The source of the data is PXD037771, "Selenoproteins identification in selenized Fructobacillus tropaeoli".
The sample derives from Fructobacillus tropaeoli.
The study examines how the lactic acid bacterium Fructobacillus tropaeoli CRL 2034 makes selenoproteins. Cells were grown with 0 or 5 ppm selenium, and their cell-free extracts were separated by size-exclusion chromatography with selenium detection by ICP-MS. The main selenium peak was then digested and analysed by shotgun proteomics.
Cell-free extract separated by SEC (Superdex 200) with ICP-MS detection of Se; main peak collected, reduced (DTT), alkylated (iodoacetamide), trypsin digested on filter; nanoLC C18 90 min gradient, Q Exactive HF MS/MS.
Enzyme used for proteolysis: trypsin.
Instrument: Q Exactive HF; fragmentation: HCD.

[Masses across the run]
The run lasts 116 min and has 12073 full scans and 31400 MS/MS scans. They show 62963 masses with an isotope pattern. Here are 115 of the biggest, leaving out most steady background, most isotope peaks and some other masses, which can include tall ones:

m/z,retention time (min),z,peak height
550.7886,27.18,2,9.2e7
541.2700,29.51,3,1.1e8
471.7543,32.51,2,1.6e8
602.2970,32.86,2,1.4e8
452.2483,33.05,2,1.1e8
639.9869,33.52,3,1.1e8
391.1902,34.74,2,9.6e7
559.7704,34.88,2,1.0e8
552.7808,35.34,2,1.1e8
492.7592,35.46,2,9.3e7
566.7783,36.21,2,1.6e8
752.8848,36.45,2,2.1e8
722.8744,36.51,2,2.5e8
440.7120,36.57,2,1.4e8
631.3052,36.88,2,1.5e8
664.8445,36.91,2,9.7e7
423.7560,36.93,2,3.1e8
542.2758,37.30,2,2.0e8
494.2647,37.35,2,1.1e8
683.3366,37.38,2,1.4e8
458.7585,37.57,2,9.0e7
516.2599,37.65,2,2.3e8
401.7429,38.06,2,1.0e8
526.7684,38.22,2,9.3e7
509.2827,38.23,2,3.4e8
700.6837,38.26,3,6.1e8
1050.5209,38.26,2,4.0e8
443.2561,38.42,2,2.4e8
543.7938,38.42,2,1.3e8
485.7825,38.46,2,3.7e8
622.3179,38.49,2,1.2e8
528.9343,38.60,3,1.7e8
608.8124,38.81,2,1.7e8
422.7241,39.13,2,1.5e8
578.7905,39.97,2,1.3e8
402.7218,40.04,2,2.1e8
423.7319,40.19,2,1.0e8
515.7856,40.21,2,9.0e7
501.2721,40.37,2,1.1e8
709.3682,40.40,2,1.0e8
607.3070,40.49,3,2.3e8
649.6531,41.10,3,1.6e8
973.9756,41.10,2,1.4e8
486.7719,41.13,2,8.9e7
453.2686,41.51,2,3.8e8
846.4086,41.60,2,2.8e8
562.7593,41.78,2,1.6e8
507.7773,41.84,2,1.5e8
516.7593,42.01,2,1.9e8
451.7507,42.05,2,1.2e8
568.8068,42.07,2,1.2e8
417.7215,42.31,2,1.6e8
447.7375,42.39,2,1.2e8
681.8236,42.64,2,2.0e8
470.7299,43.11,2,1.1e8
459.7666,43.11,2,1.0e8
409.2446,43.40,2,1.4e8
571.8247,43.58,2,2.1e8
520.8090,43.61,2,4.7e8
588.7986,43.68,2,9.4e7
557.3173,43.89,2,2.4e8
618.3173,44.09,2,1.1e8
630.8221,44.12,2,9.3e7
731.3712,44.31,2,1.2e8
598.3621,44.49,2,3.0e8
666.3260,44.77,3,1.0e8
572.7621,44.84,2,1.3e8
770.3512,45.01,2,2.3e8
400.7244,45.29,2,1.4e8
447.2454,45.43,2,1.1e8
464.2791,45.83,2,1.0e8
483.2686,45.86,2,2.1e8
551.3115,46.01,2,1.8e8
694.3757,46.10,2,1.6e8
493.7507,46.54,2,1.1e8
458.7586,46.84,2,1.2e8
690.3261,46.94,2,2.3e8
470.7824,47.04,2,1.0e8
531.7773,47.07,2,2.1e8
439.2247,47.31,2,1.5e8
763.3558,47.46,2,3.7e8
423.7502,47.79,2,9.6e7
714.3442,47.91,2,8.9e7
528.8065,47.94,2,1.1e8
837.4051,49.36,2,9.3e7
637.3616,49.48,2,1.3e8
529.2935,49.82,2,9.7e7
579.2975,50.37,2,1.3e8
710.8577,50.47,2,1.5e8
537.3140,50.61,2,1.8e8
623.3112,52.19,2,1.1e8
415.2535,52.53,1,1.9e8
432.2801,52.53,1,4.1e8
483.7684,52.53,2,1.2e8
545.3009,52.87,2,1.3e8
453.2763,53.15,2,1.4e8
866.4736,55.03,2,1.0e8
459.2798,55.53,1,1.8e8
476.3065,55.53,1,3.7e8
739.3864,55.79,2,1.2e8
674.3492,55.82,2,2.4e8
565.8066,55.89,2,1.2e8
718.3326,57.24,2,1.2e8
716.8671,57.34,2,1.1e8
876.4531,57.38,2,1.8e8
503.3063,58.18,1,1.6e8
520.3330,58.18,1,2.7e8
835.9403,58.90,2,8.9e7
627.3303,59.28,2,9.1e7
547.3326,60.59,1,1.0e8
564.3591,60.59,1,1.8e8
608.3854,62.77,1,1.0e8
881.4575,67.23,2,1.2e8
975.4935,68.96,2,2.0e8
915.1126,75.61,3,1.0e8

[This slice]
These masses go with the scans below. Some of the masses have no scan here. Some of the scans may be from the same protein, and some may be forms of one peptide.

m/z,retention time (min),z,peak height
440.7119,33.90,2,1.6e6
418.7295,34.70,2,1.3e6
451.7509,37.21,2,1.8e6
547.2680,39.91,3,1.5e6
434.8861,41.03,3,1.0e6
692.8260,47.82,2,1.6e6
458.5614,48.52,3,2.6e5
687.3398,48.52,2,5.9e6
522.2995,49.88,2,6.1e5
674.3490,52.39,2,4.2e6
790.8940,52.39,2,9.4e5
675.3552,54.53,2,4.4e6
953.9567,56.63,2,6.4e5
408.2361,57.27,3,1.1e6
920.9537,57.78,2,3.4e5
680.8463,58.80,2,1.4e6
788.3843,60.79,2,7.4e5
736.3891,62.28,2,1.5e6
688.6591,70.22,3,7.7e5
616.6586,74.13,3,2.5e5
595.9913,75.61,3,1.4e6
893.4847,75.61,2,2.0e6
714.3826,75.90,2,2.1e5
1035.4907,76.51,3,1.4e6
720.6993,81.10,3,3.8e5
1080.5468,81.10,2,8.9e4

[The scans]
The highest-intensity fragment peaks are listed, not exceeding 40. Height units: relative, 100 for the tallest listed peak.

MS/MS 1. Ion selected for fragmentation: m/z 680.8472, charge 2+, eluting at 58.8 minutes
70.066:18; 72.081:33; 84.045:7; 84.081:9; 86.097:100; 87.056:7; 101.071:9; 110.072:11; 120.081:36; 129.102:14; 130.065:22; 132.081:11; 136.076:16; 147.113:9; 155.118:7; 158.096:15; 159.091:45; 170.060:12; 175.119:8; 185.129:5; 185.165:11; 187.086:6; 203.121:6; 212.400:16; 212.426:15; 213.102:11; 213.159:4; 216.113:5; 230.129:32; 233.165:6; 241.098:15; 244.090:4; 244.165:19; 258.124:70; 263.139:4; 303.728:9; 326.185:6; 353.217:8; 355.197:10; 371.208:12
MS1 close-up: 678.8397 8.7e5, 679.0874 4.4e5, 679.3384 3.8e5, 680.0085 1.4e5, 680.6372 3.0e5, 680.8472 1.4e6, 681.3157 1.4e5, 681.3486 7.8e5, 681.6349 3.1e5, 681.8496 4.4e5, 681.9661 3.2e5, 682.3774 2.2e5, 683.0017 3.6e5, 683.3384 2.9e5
Ion assignments:
147.11  y1 +K
244.17  y2 +P
258.12  b2 +WA
371.21  b3 +I
129.10  y1-H2O
355.20  y3-H2O
230.13  a2
185.13  int. AI
185.17  int. IV-CO
213.16  int. IV
70.07  P immonium
72.08  V immonium
84.05  E-H2O immonium
84.08  K-NH3 immonium
86.10  L/I immonium
101.07  Q immonium
120.08  F immonium
159.09  W immonium
Plausible peptides: {"WAIVDQFQEPK": "90%"}
Source protein: Uncharacterized membrane protein (R53137_KAKDMLNK_01294, A0ABN9Z1N0)

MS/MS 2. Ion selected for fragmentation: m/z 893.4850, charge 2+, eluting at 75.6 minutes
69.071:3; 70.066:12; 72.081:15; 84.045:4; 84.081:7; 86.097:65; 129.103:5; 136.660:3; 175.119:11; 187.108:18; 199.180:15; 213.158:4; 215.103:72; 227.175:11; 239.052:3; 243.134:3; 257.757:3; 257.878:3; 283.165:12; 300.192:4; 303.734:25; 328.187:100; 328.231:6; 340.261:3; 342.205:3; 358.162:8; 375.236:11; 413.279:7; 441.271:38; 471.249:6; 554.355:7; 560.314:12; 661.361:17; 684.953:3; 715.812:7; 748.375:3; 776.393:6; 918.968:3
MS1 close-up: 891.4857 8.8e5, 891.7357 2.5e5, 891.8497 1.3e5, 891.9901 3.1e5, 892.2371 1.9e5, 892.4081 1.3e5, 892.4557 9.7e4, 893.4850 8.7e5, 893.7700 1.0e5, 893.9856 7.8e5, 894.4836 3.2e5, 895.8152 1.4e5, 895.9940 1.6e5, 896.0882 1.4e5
Ion assignments:
175.12  y1 +R
375.24  y3 +SL
560.31  y5 +GQ
661.36  y6 +T
776.39  y7 +D
215.10  b2 +DV
328.19  b3 +L
441.27  b4 +I
554.36  b5 +L
187.11  a2
300.19  a3
413.28  a4
199.18  int. LI-CO
213.16  int. VL
227.18  int. LI
243.13  int. LE
340.26  int. LIL
358.16  int. LED
72.08  V immonium
84.05  E-H2O immonium
86.10  L/I immonium
Plausible peptides: {"DVLILEDIVDTGQSLR": "99%"}
Source protein: Hypoxanthine phosphoribosyltransferase (FTRO_0040450, A0A3F3GZE0)

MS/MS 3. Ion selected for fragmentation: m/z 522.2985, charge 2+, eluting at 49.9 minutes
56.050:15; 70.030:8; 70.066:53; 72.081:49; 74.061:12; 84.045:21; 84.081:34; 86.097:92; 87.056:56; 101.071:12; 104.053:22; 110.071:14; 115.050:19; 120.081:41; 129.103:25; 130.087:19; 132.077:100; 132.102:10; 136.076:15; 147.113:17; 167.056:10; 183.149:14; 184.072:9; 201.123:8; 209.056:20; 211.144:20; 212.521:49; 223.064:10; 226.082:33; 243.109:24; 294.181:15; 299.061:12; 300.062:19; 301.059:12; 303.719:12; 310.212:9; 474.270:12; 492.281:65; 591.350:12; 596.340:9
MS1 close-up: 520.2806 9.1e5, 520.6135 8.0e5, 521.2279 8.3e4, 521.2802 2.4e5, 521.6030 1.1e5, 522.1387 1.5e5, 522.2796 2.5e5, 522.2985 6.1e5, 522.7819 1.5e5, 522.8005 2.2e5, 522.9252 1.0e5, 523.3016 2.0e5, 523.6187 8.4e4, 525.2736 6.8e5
Ion assignments:
147.11  y1 +K
294.18  y2 +F
492.28  y4 +PT
591.35  y5 +V
243.11  b2 +NQ
129.10  y1-H2O
130.09  y1-NH3
474.27  y4-H2O
226.08  b2-NH3
87.06  a1
183.15  int. PI-CO
211.14  int. PI
310.21  int. PIV
70.07  P immonium
72.08  V immonium
74.06  T immonium
84.05  Q-NH3 immonium
84.08  K-NH3 immonium
86.10  L/I immonium
101.07  Q immonium
120.08  F immonium
Plausible peptides: {"NQPIVPTFK": "99%"}
Source protein: Chromosome replication initiation protein dnaD (FTRO_0011720, A0A3F3H0G2)

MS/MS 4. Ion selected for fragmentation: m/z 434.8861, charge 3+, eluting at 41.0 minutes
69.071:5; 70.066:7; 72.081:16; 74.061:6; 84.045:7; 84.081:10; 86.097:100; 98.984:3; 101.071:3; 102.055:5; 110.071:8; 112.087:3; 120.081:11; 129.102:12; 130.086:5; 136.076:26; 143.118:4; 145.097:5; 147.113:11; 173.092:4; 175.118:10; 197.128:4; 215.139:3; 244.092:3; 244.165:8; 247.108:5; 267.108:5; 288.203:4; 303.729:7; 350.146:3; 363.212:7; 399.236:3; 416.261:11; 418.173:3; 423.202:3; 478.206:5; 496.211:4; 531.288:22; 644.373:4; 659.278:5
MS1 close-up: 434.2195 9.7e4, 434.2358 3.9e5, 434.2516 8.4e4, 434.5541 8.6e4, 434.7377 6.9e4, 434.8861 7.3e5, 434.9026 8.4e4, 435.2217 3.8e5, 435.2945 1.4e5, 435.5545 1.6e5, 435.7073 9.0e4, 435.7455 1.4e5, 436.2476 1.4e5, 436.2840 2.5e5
Ion assignments:
175.12  y1 +R
288.20  y2 +I
416.26  y3 +Q
531.29  y4 +D
644.37  y5 +I
267.11  b2 +EH
496.21  b5 +TAG
659.28  b6 +Y
399.24  y3-NH3
350.15  b3-H2O
478.21  b5-H2O
102.06  a1
145.10  int. TA-CO
173.09  int. TA
244.09  int. DQ
74.06  T immonium
84.05  E-H2O immonium
86.10  L/I immonium
101.07  Q immonium
110.07  H immonium
112.09  R-NH3 immonium
136.08  Y immonium
Plausible peptides: {"EHTAGYIDQIR": "99%"}
Source protein: Septation ring formation regulator EzrA (EzrA) (R53137_KAKDMLNK_00699, A0ABM9MT98)

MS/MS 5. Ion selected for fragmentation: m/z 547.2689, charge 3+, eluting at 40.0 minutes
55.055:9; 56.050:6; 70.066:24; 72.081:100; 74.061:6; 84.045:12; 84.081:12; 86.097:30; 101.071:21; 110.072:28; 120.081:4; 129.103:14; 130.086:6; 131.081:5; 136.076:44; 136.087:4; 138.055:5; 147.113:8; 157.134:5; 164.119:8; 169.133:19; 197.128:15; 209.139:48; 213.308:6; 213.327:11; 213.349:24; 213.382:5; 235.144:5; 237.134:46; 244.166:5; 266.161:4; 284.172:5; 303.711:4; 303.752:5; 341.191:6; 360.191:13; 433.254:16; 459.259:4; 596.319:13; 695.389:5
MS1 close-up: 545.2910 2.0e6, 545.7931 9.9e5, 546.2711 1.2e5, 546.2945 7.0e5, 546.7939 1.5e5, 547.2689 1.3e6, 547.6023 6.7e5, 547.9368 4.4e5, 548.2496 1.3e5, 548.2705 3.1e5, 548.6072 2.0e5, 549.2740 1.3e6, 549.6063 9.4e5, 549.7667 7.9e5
Ion assignments:
147.11  y1 +K
74.06  y1²⁺
284.17  y2 +H
341.19  y3 +G
237.13  b2 +HV
433.25  b4 +PV
596.32  b5 +Y
695.39  b6 +V
129.10  y1-H2O
130.09  y1-NH3
266.16  y2-H2O
209.14  a2
169.13  int. VP-CO
197.13  int. VP
360.19  int. PVY
459.26  int. VPVY
70.07  P immonium
72.08  V immonium
84.05  Q-NH3 immonium
84.08  K-NH3 immonium
101.07  Q immonium
110.07  H immonium
136.08  Y immonium
Plausible peptides: {"HVPVYVQDDM[+15.9949]VGHK": "99%"}
Source protein: Small ribosomal subunit protein uS19 (rpsS, A0A3F3H9Z8)

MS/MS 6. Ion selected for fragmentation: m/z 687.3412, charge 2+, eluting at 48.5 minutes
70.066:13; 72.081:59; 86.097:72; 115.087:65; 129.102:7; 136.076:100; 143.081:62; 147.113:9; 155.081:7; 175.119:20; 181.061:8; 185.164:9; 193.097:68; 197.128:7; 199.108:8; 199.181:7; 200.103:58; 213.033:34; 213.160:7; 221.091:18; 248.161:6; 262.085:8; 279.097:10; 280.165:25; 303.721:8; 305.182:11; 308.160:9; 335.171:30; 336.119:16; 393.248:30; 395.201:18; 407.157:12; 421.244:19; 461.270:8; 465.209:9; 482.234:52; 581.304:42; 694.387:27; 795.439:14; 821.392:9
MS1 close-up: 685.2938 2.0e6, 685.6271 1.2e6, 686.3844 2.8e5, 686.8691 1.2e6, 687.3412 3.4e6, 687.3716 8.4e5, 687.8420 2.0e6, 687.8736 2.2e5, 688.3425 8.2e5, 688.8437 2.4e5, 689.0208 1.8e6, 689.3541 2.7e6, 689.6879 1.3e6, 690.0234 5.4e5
Ion assignments:
175.12  y1 +R
395.20  y3 +GY
482.23  y4 +S
581.30  y5 +V
694.39  y6 +L
795.44  y7 +T
143.08  b2 +AA
200.10  b3 +G
465.21  y4-NH3
115.09  a2
185.16  int. LV-CO
193.10  int. GY-CO
213.16  int. LV
221.09  int. GY
279.10  int. YD
336.12  int. GYD
407.16  int. AGYD
72.08  V immonium
86.10  L/I immonium
136.08  Y immonium
Plausible peptides: {"AAGYDTTLVSGYR": "99%"}
Source protein: LAS superfamily (LdcB) (R53137_KAKDMLNK_00925, A0ABN9YSX0)

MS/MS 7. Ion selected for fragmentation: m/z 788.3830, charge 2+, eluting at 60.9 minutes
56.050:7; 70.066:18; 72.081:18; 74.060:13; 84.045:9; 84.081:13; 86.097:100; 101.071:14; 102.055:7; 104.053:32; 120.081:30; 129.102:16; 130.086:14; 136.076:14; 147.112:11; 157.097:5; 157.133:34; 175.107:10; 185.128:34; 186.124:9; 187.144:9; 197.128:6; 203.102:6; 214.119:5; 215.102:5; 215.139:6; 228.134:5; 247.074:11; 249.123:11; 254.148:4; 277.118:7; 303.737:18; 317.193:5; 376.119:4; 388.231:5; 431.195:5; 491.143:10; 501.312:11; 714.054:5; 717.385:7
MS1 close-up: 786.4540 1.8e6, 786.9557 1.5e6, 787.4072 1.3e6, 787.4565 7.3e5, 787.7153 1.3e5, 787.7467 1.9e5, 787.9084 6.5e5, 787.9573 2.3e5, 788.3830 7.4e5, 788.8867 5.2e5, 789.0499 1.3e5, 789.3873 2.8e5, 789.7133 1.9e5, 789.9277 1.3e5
Ion assignments:
317.19  y3 +AAR
388.23  y4 +A
501.31  y5 +L
717.39  y7 +TD
185.13  b2 +AL
431.20  b4 +MD
157.13  a2
214.12  int. AAA
247.07  int. MD
376.12  int. MDE
491.14  int. MDED
74.06  T immonium
84.05  E-H2O immonium
86.10  L/I immonium
102.06  E immonium
104.05  M immonium
Plausible peptides: {"ALMDEDIATDLAAAR": "90%"}
Source protein: Septation ring formation regulator EzrA (EzrA) (R53137_KAKDMLNK_00699, A0ABM9MT98)

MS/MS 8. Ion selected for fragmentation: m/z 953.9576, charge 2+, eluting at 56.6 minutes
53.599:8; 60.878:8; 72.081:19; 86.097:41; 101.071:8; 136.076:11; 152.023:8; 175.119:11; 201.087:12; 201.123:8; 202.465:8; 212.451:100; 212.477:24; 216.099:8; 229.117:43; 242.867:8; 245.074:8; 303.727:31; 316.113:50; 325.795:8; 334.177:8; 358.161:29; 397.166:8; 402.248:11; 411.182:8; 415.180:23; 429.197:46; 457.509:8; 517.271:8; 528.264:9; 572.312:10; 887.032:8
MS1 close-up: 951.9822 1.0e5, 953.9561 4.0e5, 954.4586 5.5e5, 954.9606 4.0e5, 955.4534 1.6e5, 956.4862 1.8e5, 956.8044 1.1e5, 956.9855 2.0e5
Ion assignments:
175.12  y1 +R
402.25  y3 +VQ
517.27  y4 +D
229.12  b2 +LD
358.16  b3 +E
429.20  b4 +A
528.26  b5 +V
411.18  b4-H2O
201.12  a2
201.09  int. EA
245.07  int. DE
316.11  int. DEA
334.18  int. AVY
415.18  int. DEAV
72.08  V immonium
86.10  L/I immonium
101.07  Q immonium
136.08  Y immonium
Plausible peptides: {"LDEAVYAGEVDLDDVQR": "90%"}
Source protein: Septation ring formation regulator EzrA (EzrA) (R53137_KAKDMLNK_00699, A0ABM9MT98)

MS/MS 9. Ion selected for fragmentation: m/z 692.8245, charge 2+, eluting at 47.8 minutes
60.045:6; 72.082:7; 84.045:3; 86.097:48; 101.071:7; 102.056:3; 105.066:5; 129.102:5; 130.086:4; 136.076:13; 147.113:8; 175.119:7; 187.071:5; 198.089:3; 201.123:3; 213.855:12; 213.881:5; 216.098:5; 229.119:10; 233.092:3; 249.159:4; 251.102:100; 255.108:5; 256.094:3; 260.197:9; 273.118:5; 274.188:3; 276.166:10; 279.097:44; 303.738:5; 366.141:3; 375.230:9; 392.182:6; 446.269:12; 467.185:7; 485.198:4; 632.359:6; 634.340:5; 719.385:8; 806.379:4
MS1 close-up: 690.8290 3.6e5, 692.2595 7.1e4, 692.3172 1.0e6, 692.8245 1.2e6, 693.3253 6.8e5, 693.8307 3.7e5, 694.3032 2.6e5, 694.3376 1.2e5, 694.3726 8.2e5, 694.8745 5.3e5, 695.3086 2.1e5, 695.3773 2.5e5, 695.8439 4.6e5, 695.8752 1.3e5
Ion assignments:
175.12  y1 +R
276.17  y2 +T
375.23  y3 +V
446.27  y4 +A
632.36  y5 +W
719.39  y6 +S
187.07  b2 +EG
256.09  b3-H2O
485.20  b5-H2O
102.06  a1
255.11  int. GSQ-H2O
273.12  int. GSQ
60.05  S immonium
72.08  V immonium
84.05  E-H2O immonium
101.07  Q immonium
136.08  Y immonium
Plausible peptides: {"EGSQTYSWAVTR": "90%"}
Source protein: Septation ring formation regulator EzrA (EzrA) (R53137_KAKDMLNK_00699, A0ABM9MT98)

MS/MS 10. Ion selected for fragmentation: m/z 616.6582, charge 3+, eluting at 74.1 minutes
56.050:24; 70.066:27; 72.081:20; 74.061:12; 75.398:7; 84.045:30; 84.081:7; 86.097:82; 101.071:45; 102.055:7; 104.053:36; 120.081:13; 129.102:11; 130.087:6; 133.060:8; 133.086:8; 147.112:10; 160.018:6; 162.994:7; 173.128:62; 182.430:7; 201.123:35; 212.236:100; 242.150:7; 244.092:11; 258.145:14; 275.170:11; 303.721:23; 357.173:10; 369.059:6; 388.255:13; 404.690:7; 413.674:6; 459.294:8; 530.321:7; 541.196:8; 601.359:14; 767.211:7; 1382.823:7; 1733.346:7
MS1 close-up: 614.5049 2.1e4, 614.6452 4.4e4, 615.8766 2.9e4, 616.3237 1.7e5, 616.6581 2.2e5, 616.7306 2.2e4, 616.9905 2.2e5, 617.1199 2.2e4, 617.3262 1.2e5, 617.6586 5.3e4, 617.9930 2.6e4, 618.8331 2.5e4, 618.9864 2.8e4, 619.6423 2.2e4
Ion assignments:
147.11  y1 +K
74.06  y1²⁺
275.17  y2 +Q
388.26  y3 +L
459.29  y4 +A
530.32  y5 +A
601.36  y6 +A
201.12  b2 +SL
129.10  y1-H2O
130.09  y1-NH3
258.15  y2-NH3
173.13  a2
242.15  int. LQ
244.09  int. DQ
357.17  int. LDQ
84.05  E-H2O immonium
84.08  K-NH3 immonium
86.10  L/I immonium
101.07  Q immonium
102.06  E immonium
104.05  M immonium
Plausible peptides: {"SLQSLLDQMTEAAALQK isolated at M+1": "90%"}
Source protein: Septation ring formation regulator EzrA (EzrA) (R53137_KAKDMLNK_00699, A0ABM9MT98)

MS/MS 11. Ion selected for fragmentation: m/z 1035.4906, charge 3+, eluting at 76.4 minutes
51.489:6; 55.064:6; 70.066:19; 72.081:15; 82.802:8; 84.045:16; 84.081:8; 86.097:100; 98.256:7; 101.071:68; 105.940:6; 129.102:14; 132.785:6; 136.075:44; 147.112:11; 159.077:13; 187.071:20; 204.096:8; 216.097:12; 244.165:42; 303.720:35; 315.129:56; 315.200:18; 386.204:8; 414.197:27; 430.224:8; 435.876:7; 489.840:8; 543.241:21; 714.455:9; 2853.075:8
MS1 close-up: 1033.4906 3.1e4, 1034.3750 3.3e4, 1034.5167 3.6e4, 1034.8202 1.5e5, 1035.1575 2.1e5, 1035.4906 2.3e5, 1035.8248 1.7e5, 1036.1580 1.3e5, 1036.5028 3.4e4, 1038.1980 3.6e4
Ion assignments: nothing assigned
Plausible peptides: unassigned

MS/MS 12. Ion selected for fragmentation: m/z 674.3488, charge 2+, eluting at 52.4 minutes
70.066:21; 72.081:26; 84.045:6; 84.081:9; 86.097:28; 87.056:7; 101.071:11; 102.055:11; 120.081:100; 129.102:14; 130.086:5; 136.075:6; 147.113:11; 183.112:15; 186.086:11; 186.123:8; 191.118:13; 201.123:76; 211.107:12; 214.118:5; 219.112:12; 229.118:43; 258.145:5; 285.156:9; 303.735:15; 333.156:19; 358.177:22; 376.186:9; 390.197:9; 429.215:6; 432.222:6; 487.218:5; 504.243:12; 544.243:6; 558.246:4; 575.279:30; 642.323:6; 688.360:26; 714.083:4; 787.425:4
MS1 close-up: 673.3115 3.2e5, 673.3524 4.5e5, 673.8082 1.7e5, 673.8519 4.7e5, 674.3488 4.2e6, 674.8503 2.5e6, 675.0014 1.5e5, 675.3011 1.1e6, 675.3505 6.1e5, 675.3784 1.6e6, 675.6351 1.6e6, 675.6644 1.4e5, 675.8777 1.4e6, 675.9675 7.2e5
Ion assignments:
147.11  y1 +K
390.20  y3 +NE
504.24  y4 +N
575.28  y5 +A
688.36  y6 +L
787.43  y7 +V
229.12  b2 +EV
376.19  b3 +F
129.10  y1-H2O
130.09  y1-NH3
258.15  y2-H2O
487.22  y4-NH3
558.25  y5-NH3
211.11  b2-H2O
358.18  b3-H2O
429.22  b4-H2O
544.24  b5-NH3
642.32  b6-H2O
102.06  a1
201.12  a2
186.09  int. AN
186.12  int. NV-CO
191.12  int. FA-CO
214.12  int. NV
219.11  int. FA
285.16  int. ANV
333.16  int. FAN
432.22  int. VFAN
72.08  V immonium
84.05  E-H2O immonium
84.08  K-NH3 immonium
86.10  L/I immonium
87.06  N immonium
120.08  F immonium
Plausible peptides: {"EVFANVLANNEK": "99%"}
Source protein: LAS superfamily (LdcB) (R53137_KAKDMLNK_00925, A0ABN9YSX0)

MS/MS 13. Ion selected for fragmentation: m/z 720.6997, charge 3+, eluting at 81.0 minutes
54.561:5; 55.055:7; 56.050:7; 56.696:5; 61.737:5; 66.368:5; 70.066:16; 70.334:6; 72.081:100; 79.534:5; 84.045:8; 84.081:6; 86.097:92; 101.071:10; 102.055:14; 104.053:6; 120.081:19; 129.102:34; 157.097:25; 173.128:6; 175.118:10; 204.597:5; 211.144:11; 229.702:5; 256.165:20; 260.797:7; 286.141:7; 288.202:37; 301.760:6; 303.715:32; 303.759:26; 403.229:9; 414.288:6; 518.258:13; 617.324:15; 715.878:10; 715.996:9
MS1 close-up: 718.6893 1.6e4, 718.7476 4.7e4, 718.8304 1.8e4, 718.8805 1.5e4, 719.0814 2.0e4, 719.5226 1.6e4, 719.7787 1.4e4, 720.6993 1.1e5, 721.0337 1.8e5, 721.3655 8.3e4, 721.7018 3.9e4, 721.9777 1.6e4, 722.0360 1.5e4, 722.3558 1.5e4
Ion assignments:
175.12  y1 +R
288.20  y2 +L
518.26  y4 +DD
617.32  y5 +V
157.10  b2 +GV
256.17  b3 +V
403.23  b4 +F
129.10  a2
286.14  int. EGV
72.08  V immonium
84.05  E-H2O immonium
86.10  L/I immonium
102.06  E immonium
120.08  F immonium
Plausible peptides: {"GVVFAEGVVEEALNEVDDLR": "90%"}
Source protein: Septation ring formation regulator EzrA (EzrA) (R53137_KAKDMLNK_00699, A0ABM9MT98)

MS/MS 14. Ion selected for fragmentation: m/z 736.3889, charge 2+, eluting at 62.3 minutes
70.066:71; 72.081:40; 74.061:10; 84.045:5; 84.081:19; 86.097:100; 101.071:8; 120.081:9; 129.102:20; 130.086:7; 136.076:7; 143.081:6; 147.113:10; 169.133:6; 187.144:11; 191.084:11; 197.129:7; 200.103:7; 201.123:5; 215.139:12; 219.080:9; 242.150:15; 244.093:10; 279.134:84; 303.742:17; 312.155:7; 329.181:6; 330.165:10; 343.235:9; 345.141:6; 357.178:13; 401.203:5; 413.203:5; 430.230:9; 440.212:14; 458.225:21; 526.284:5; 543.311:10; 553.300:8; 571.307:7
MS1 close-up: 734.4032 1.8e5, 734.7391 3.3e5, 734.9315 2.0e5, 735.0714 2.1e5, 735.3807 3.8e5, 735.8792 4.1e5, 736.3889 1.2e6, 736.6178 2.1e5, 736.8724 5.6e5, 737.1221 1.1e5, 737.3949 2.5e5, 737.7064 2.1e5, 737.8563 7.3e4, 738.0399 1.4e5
Ion assignments: nothing assigned
Plausible peptides: no confident match

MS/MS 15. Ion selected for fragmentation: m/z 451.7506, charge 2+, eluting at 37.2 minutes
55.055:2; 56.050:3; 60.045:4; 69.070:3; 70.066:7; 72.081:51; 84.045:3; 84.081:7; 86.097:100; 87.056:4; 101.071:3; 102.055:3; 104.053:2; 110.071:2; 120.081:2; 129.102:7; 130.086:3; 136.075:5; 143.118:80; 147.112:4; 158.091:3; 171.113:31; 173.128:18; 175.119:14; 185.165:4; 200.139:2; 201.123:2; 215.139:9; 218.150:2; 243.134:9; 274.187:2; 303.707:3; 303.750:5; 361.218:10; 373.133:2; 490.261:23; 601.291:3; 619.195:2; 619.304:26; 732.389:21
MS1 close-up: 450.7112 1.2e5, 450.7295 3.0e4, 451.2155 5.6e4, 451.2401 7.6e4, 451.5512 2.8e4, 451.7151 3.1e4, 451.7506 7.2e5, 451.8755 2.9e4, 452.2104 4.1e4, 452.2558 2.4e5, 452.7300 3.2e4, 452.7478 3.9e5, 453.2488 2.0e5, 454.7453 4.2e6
Ion assignments:
175.12  y1 +R
274.19  y2 +V
361.22  y3 +S
490.26  y4 +E
619.30  y5 +E
732.39  y6 +I
171.11  b2 +AV
158.09  y1-NH3
601.29  y5-H2O
143.12  a2
215.14  int. IE-CO
243.13  int. IE
60.05  S immonium
72.08  V immonium
84.05  E-H2O immonium
86.10  L/I immonium
102.06  E immonium
Plausible peptides: {"AVIEESVR": "99%"}
Source protein: Uncharacterized protein (FTRO_0031950, A0A3F3HFJ7)

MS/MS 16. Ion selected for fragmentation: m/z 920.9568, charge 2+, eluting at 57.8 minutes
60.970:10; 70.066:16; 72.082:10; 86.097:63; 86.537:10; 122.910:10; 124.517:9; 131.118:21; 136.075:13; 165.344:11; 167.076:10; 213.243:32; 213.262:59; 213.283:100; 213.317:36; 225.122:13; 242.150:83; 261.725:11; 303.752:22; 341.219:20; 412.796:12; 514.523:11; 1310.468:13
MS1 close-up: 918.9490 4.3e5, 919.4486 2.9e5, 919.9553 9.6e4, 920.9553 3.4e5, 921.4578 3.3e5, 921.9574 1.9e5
Ion assignments: nothing assigned
Plausible peptides: none found

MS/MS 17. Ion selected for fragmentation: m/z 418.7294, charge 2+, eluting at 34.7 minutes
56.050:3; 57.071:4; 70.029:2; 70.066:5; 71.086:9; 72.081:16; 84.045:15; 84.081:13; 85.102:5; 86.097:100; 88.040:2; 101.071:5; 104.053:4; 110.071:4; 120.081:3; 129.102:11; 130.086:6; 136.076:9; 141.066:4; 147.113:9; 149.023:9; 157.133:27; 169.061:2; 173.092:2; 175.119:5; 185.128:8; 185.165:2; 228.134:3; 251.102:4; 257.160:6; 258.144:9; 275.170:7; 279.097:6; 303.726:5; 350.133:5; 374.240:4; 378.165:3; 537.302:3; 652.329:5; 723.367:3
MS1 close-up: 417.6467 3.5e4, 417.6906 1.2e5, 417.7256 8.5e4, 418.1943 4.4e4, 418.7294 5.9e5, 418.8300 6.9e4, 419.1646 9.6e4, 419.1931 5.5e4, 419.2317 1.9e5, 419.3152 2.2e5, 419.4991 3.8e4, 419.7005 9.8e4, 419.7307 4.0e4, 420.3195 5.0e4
Ion assignments:
147.11  y1 +K
275.17  y2 +Q
374.24  y3 +V
537.30  y4 +Y
652.33  y5 +D
723.37  y6 +A
185.13  b2 +LA
129.10  y1-H2O
130.09  y1-NH3
257.16  y2-H2O
258.14  y2-NH3
157.13  a2
228.13  int. VQ
251.10  int. DY-CO
279.10  int. DY
350.13  int. ADY
378.17  int. DYV
72.08  V immonium
84.05  Q-NH3 immonium
84.08  K-NH3 immonium
86.10  L/I immonium
88.04  D immonium
101.07  Q immonium
136.08  Y immonium
Plausible peptides: {"LADYVQK": "99%"}
Source protein: Uncharacterized protein (FTRO_0031950, A0A3F3HFJ7)

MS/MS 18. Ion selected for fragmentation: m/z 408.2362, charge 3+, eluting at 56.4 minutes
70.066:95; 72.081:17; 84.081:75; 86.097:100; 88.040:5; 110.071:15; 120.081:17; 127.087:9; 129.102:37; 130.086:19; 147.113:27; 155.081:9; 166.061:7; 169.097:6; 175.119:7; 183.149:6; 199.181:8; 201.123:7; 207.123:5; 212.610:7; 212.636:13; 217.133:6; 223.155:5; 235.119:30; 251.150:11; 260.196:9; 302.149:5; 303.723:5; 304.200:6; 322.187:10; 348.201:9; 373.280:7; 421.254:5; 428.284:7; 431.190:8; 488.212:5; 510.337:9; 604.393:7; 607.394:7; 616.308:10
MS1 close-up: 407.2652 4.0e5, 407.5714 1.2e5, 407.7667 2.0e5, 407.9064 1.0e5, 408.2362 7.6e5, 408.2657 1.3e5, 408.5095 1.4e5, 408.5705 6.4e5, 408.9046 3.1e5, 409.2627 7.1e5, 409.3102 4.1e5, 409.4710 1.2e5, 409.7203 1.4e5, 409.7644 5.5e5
Ion assignments:
147.11  y1 +K
260.20  y2 +L
373.28  y3 +L
510.34  y4 +H
607.39  y5 +P
304.20  y5²⁺
616.31  b6
129.10  y1-H2O
130.09  y1-NH3
169.10  b2-NH3
127.09  int. GP-CO
155.08  int. GP
207.12  int. PH-CO
223.16  int. HL-CO
235.12  int. PH
251.15  int. HL
302.15  int. GPF
348.20  int. PHL
431.19  int. PFAD
70.07  P immonium
84.08  K-NH3 immonium
86.10  L/I immonium
88.04  D immonium
110.07  H immonium
120.08  F immonium
Plausible peptides: {"KGPFADPHLLK": "99%"}
Source protein: Small ribosomal subunit protein uS19 (rpsS, A0A3F3H9Z8)

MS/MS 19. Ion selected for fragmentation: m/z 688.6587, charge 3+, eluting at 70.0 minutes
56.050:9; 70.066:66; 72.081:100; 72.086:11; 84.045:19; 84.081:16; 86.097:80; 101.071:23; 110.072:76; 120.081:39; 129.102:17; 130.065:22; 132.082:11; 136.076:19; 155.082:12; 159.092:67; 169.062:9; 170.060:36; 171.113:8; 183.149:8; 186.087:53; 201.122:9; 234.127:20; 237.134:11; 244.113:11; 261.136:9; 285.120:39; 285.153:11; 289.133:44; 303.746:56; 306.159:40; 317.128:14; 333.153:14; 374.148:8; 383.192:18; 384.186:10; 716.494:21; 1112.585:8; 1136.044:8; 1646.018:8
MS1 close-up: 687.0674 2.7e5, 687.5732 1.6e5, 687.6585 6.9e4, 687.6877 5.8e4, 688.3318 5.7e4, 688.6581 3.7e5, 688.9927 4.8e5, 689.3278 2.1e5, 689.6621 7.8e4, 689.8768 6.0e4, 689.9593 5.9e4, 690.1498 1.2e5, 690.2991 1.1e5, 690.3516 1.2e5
Ion assignments: nothing assigned
Plausible peptides: no reliable match

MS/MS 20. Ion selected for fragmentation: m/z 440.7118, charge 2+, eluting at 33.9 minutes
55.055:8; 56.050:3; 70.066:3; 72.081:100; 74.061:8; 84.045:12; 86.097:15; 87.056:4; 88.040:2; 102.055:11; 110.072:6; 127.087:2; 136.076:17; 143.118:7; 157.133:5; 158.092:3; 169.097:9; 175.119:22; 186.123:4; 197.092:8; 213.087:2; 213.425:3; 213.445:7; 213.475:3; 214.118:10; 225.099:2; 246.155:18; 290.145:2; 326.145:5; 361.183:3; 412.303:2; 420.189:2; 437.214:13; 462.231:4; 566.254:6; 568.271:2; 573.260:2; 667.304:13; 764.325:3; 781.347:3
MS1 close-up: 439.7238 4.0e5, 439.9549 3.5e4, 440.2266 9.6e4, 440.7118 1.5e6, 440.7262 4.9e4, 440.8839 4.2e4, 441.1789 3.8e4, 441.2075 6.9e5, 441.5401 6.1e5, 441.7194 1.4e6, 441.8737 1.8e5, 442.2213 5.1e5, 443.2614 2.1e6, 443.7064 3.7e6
Ion assignments:
175.12  y1 +R
290.15  y2 +D
437.21  y3 +F
566.25  y4 +E
667.30  y5 +T
781.35  y6 +N
214.12  b2 +VN
158.09  y1-NH3
420.19  y3-NH3
764.33  y6-NH3
197.09  b2-NH3
186.12  a2
72.08  V immonium
74.06  T immonium
84.05  E-H2O immonium
87.06  N immonium
88.04  D immonium
102.06  E immonium
Plausible peptides: {"VNTEFDR": "99%"}
Source protein: Septation ring formation regulator EzrA (EzrA) (R53137_KAKDMLNK_00699, A0ABM9MT98)

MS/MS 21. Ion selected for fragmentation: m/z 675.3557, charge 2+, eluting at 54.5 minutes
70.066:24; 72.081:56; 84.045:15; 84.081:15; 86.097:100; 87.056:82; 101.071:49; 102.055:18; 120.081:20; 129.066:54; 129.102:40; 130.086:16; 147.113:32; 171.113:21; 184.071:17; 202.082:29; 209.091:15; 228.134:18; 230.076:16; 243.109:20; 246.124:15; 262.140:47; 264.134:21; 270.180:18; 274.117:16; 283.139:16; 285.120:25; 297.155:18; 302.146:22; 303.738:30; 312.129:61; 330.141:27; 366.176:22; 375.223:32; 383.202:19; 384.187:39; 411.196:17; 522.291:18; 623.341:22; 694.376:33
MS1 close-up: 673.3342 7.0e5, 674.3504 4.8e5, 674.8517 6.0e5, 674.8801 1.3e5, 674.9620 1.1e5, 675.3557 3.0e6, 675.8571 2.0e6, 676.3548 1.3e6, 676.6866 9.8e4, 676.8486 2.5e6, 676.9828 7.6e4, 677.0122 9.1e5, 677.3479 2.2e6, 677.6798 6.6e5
Ion assignments:
147.11  y1 +K
262.14  y2 +D
375.22  y3 +L
522.29  y4 +F
623.34  y5 +T
694.38  y6 +A
129.07  b2 +GA
243.11  b3 +N
330.14  b4 +S
129.10  y1-H2O
130.09  y1-NH3
312.13  b4-H2O
411.20  b5-H2O
101.07  a2
302.15  a4
171.11  int. VA
184.07  int. NS-H2O
202.08  int. NS
228.13  int. VQ
72.08  V immonium
84.05  Q-NH3 immonium
84.08  K-NH3 immonium
86.10  L/I immonium
87.06  N immonium
120.08  F immonium
Plausible peptides: {"GANSVQVATFLDK": "99%"}
Source protein: Hypoxanthine phosphoribosyltransferase (FTRO_0040450, A0A3F3GZE0)

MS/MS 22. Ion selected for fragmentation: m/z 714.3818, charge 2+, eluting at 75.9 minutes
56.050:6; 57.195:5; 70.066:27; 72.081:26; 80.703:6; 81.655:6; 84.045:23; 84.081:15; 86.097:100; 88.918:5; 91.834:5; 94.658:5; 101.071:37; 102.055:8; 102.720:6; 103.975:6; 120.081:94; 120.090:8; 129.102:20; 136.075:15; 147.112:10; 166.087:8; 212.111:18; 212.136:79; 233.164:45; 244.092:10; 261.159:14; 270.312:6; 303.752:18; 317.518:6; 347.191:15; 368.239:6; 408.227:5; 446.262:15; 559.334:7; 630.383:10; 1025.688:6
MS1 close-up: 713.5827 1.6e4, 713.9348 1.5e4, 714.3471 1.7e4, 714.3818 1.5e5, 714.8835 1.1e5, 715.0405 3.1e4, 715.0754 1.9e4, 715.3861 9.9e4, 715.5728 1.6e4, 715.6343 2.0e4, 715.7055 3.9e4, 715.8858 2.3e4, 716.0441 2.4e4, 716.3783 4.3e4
Ion assignments:
147.11  y1 +K
347.19  y3 +AE
446.26  y4 +V
559.33  y5 +L
630.38  y6 +A
261.16  b2 +LF
129.10  y1-H2O
233.16  a2
244.09  int. QD
72.08  V immonium
84.05  E-H2O immonium
84.08  K-NH3 immonium
86.10  L/I immonium
101.07  Q immonium
102.06  E immonium
120.08  F immonium
Plausible peptides: {"LFQDFFALVAEK": "99%"}
Source protein: Uncharacterized protein (FTRO_0031950, A0A3F3HFJ7)

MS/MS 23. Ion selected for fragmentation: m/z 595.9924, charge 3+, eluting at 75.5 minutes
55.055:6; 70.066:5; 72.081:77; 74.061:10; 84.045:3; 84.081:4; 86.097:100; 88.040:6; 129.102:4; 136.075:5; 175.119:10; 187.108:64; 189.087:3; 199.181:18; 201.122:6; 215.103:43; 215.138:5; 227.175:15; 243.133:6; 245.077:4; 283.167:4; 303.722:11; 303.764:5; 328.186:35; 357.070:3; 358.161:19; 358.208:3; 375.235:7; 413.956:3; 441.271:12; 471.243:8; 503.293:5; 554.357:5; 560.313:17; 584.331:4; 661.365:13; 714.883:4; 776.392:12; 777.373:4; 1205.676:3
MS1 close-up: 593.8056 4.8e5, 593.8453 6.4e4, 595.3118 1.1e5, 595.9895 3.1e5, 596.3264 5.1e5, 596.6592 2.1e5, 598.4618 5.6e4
Same neutral mass as scan 2, at another charge and at about the same time. The peaks in common include scan 2's b3, b4, b5, y1, y3, y5, y6 and y7.
Ion assignments:
175.12  y1 +R
375.24  y3 +SL
503.29  y4 +Q
560.31  y5 +G
661.37  y6 +T
776.39  y7 +D
215.10  b2 +DV
328.19  b3 +L
441.27  b4 +I
554.36  b5 +L
358.21  y3-NH3
88.04  a1
187.11  a2
199.18  int. LI-CO
201.12  int. SL
215.14  int. LE-CO
227.18  int. LI
243.13  int. LE
245.08  int. ED
358.16  int. LED
471.24  int. ILED
72.08  V immonium
74.06  T immonium
84.05  E-H2O immonium
86.10  L/I immonium
Plausible peptides: {"DVLILEDIVDTGQSLR": "99%"}
Source protein: Hypoxanthine phosphoribosyltransferase (FTRO_0040450, A0A3F3GZE0)

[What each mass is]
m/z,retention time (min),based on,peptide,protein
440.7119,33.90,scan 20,VNTEFDR,Septation ring formation regulator EzrA (EzrA) (A0ABM9MT98)
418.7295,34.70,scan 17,LADYVQK,Uncharacterized protein (A0A3F3HFJ7)
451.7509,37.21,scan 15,AVIEESVR,Uncharacterized protein (A0A3F3HFJ7)
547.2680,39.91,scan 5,HVPVYVQDDM[+15.9949]VGHK,rpsS
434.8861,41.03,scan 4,EHTAGYIDQIR,Septation ring formation regulator EzrA (EzrA) (A0ABM9MT98)
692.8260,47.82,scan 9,EGSQTYSWAVTR,Septation ring formation regulator EzrA (EzrA) (A0ABM9MT98)
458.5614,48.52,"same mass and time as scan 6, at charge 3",AAGYDTTLVSGYR,LAS superfamily (LdcB) (A0ABN9YSX0)
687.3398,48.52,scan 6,AAGYDTTLVSGYR,LAS superfamily (LdcB) (A0ABN9YSX0)
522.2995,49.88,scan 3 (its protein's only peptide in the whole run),NQPIVPTFK,Chromosome replication initiation protein dnaD (A0A3F3H0G2) (rests on one peptide)
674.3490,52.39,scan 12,EVFANVLANNEK,LAS superfamily (LdcB) (A0ABN9YSX0)
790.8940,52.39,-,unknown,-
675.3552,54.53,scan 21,GANSVQVATFLDK,Hypoxanthine phosphoribosyltransferase (A0A3F3GZE0)
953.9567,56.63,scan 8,LDEAVYAGEVDLDDVQR,Septation ring formation regulator EzrA (EzrA) (A0ABM9MT98)
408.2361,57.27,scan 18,KGPFADPHLLK,rpsS
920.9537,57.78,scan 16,unknown,-
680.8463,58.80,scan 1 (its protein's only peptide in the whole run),WAIVDQFQEPK,Uncharacterized membrane protein (A0ABN9Z1N0) (rests on one peptide)
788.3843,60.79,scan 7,ALMDEDIATDLAAAR,Septation ring formation regulator EzrA (EzrA) (A0ABM9MT98)
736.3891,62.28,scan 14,unknown,-
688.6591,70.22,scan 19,unknown,-
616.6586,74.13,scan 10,SLQSLLDQMTEAAALQK isolated at M+1,Septation ring formation regulator EzrA (EzrA) (A0ABM9MT98)
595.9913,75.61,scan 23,DVLILEDIVDTGQSLR,Hypoxanthine phosphoribosyltransferase (A0A3F3GZE0)
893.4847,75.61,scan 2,DVLILEDIVDTGQSLR,Hypoxanthine phosphoribosyltransferase (A0A3F3GZE0)
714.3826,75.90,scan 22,LFQDFFALVAEK,Uncharacterized protein (A0A3F3HFJ7)
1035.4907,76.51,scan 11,unknown,-
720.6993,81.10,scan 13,GVVFAEGVVEEALNEVDDLR,Septation ring formation regulator EzrA (EzrA) (A0ABM9MT98)
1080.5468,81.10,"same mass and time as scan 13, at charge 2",GVVFAEGVVEEALNEVDDLR,Septation ring formation regulator EzrA (EzrA) (A0ABM9MT98)

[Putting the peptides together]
- Scans 2, 21 and 23: 2 peptides of Hypoxanthine phosphoribosyltransferase (FTRO_0040450, A0A3F3GZE0). These scans cover residues 93-108 and 118-130 of its 178 residues.
- Scans 4, 7, 8, 9, 10, 13 and 20: 7 peptides of Septation ring formation regulator EzrA (EzrA) (R53137_KAKDMLNK_00699, A0ABM9MT98). These scans cover residues 40-54, 106-122, 246-265, 315-321, 373-384, 418-428 and 460-476 of its 567 residues.
- Scans 5 and 18: 2 peptides of Small ribosomal subunit protein uS19 (rpsS, A0A3F3H9Z8). These scans cover residues 7-17 and 57-70 of its 91 residues.
- Scans 6 and 12: 2 peptides of LAS superfamily (LdcB) (R53137_KAKDMLNK_00925, A0ABN9YSX0). These scans cover residues 103-115 and 122-133 of its 253 residues.
- Scans 15, 17 and 22: 3 peptides of Uncharacterized protein (FTRO_0031950, A0A3F3HFJ7). These scans cover residues 21-27, 95-102 and 227-238 of its 240 residues.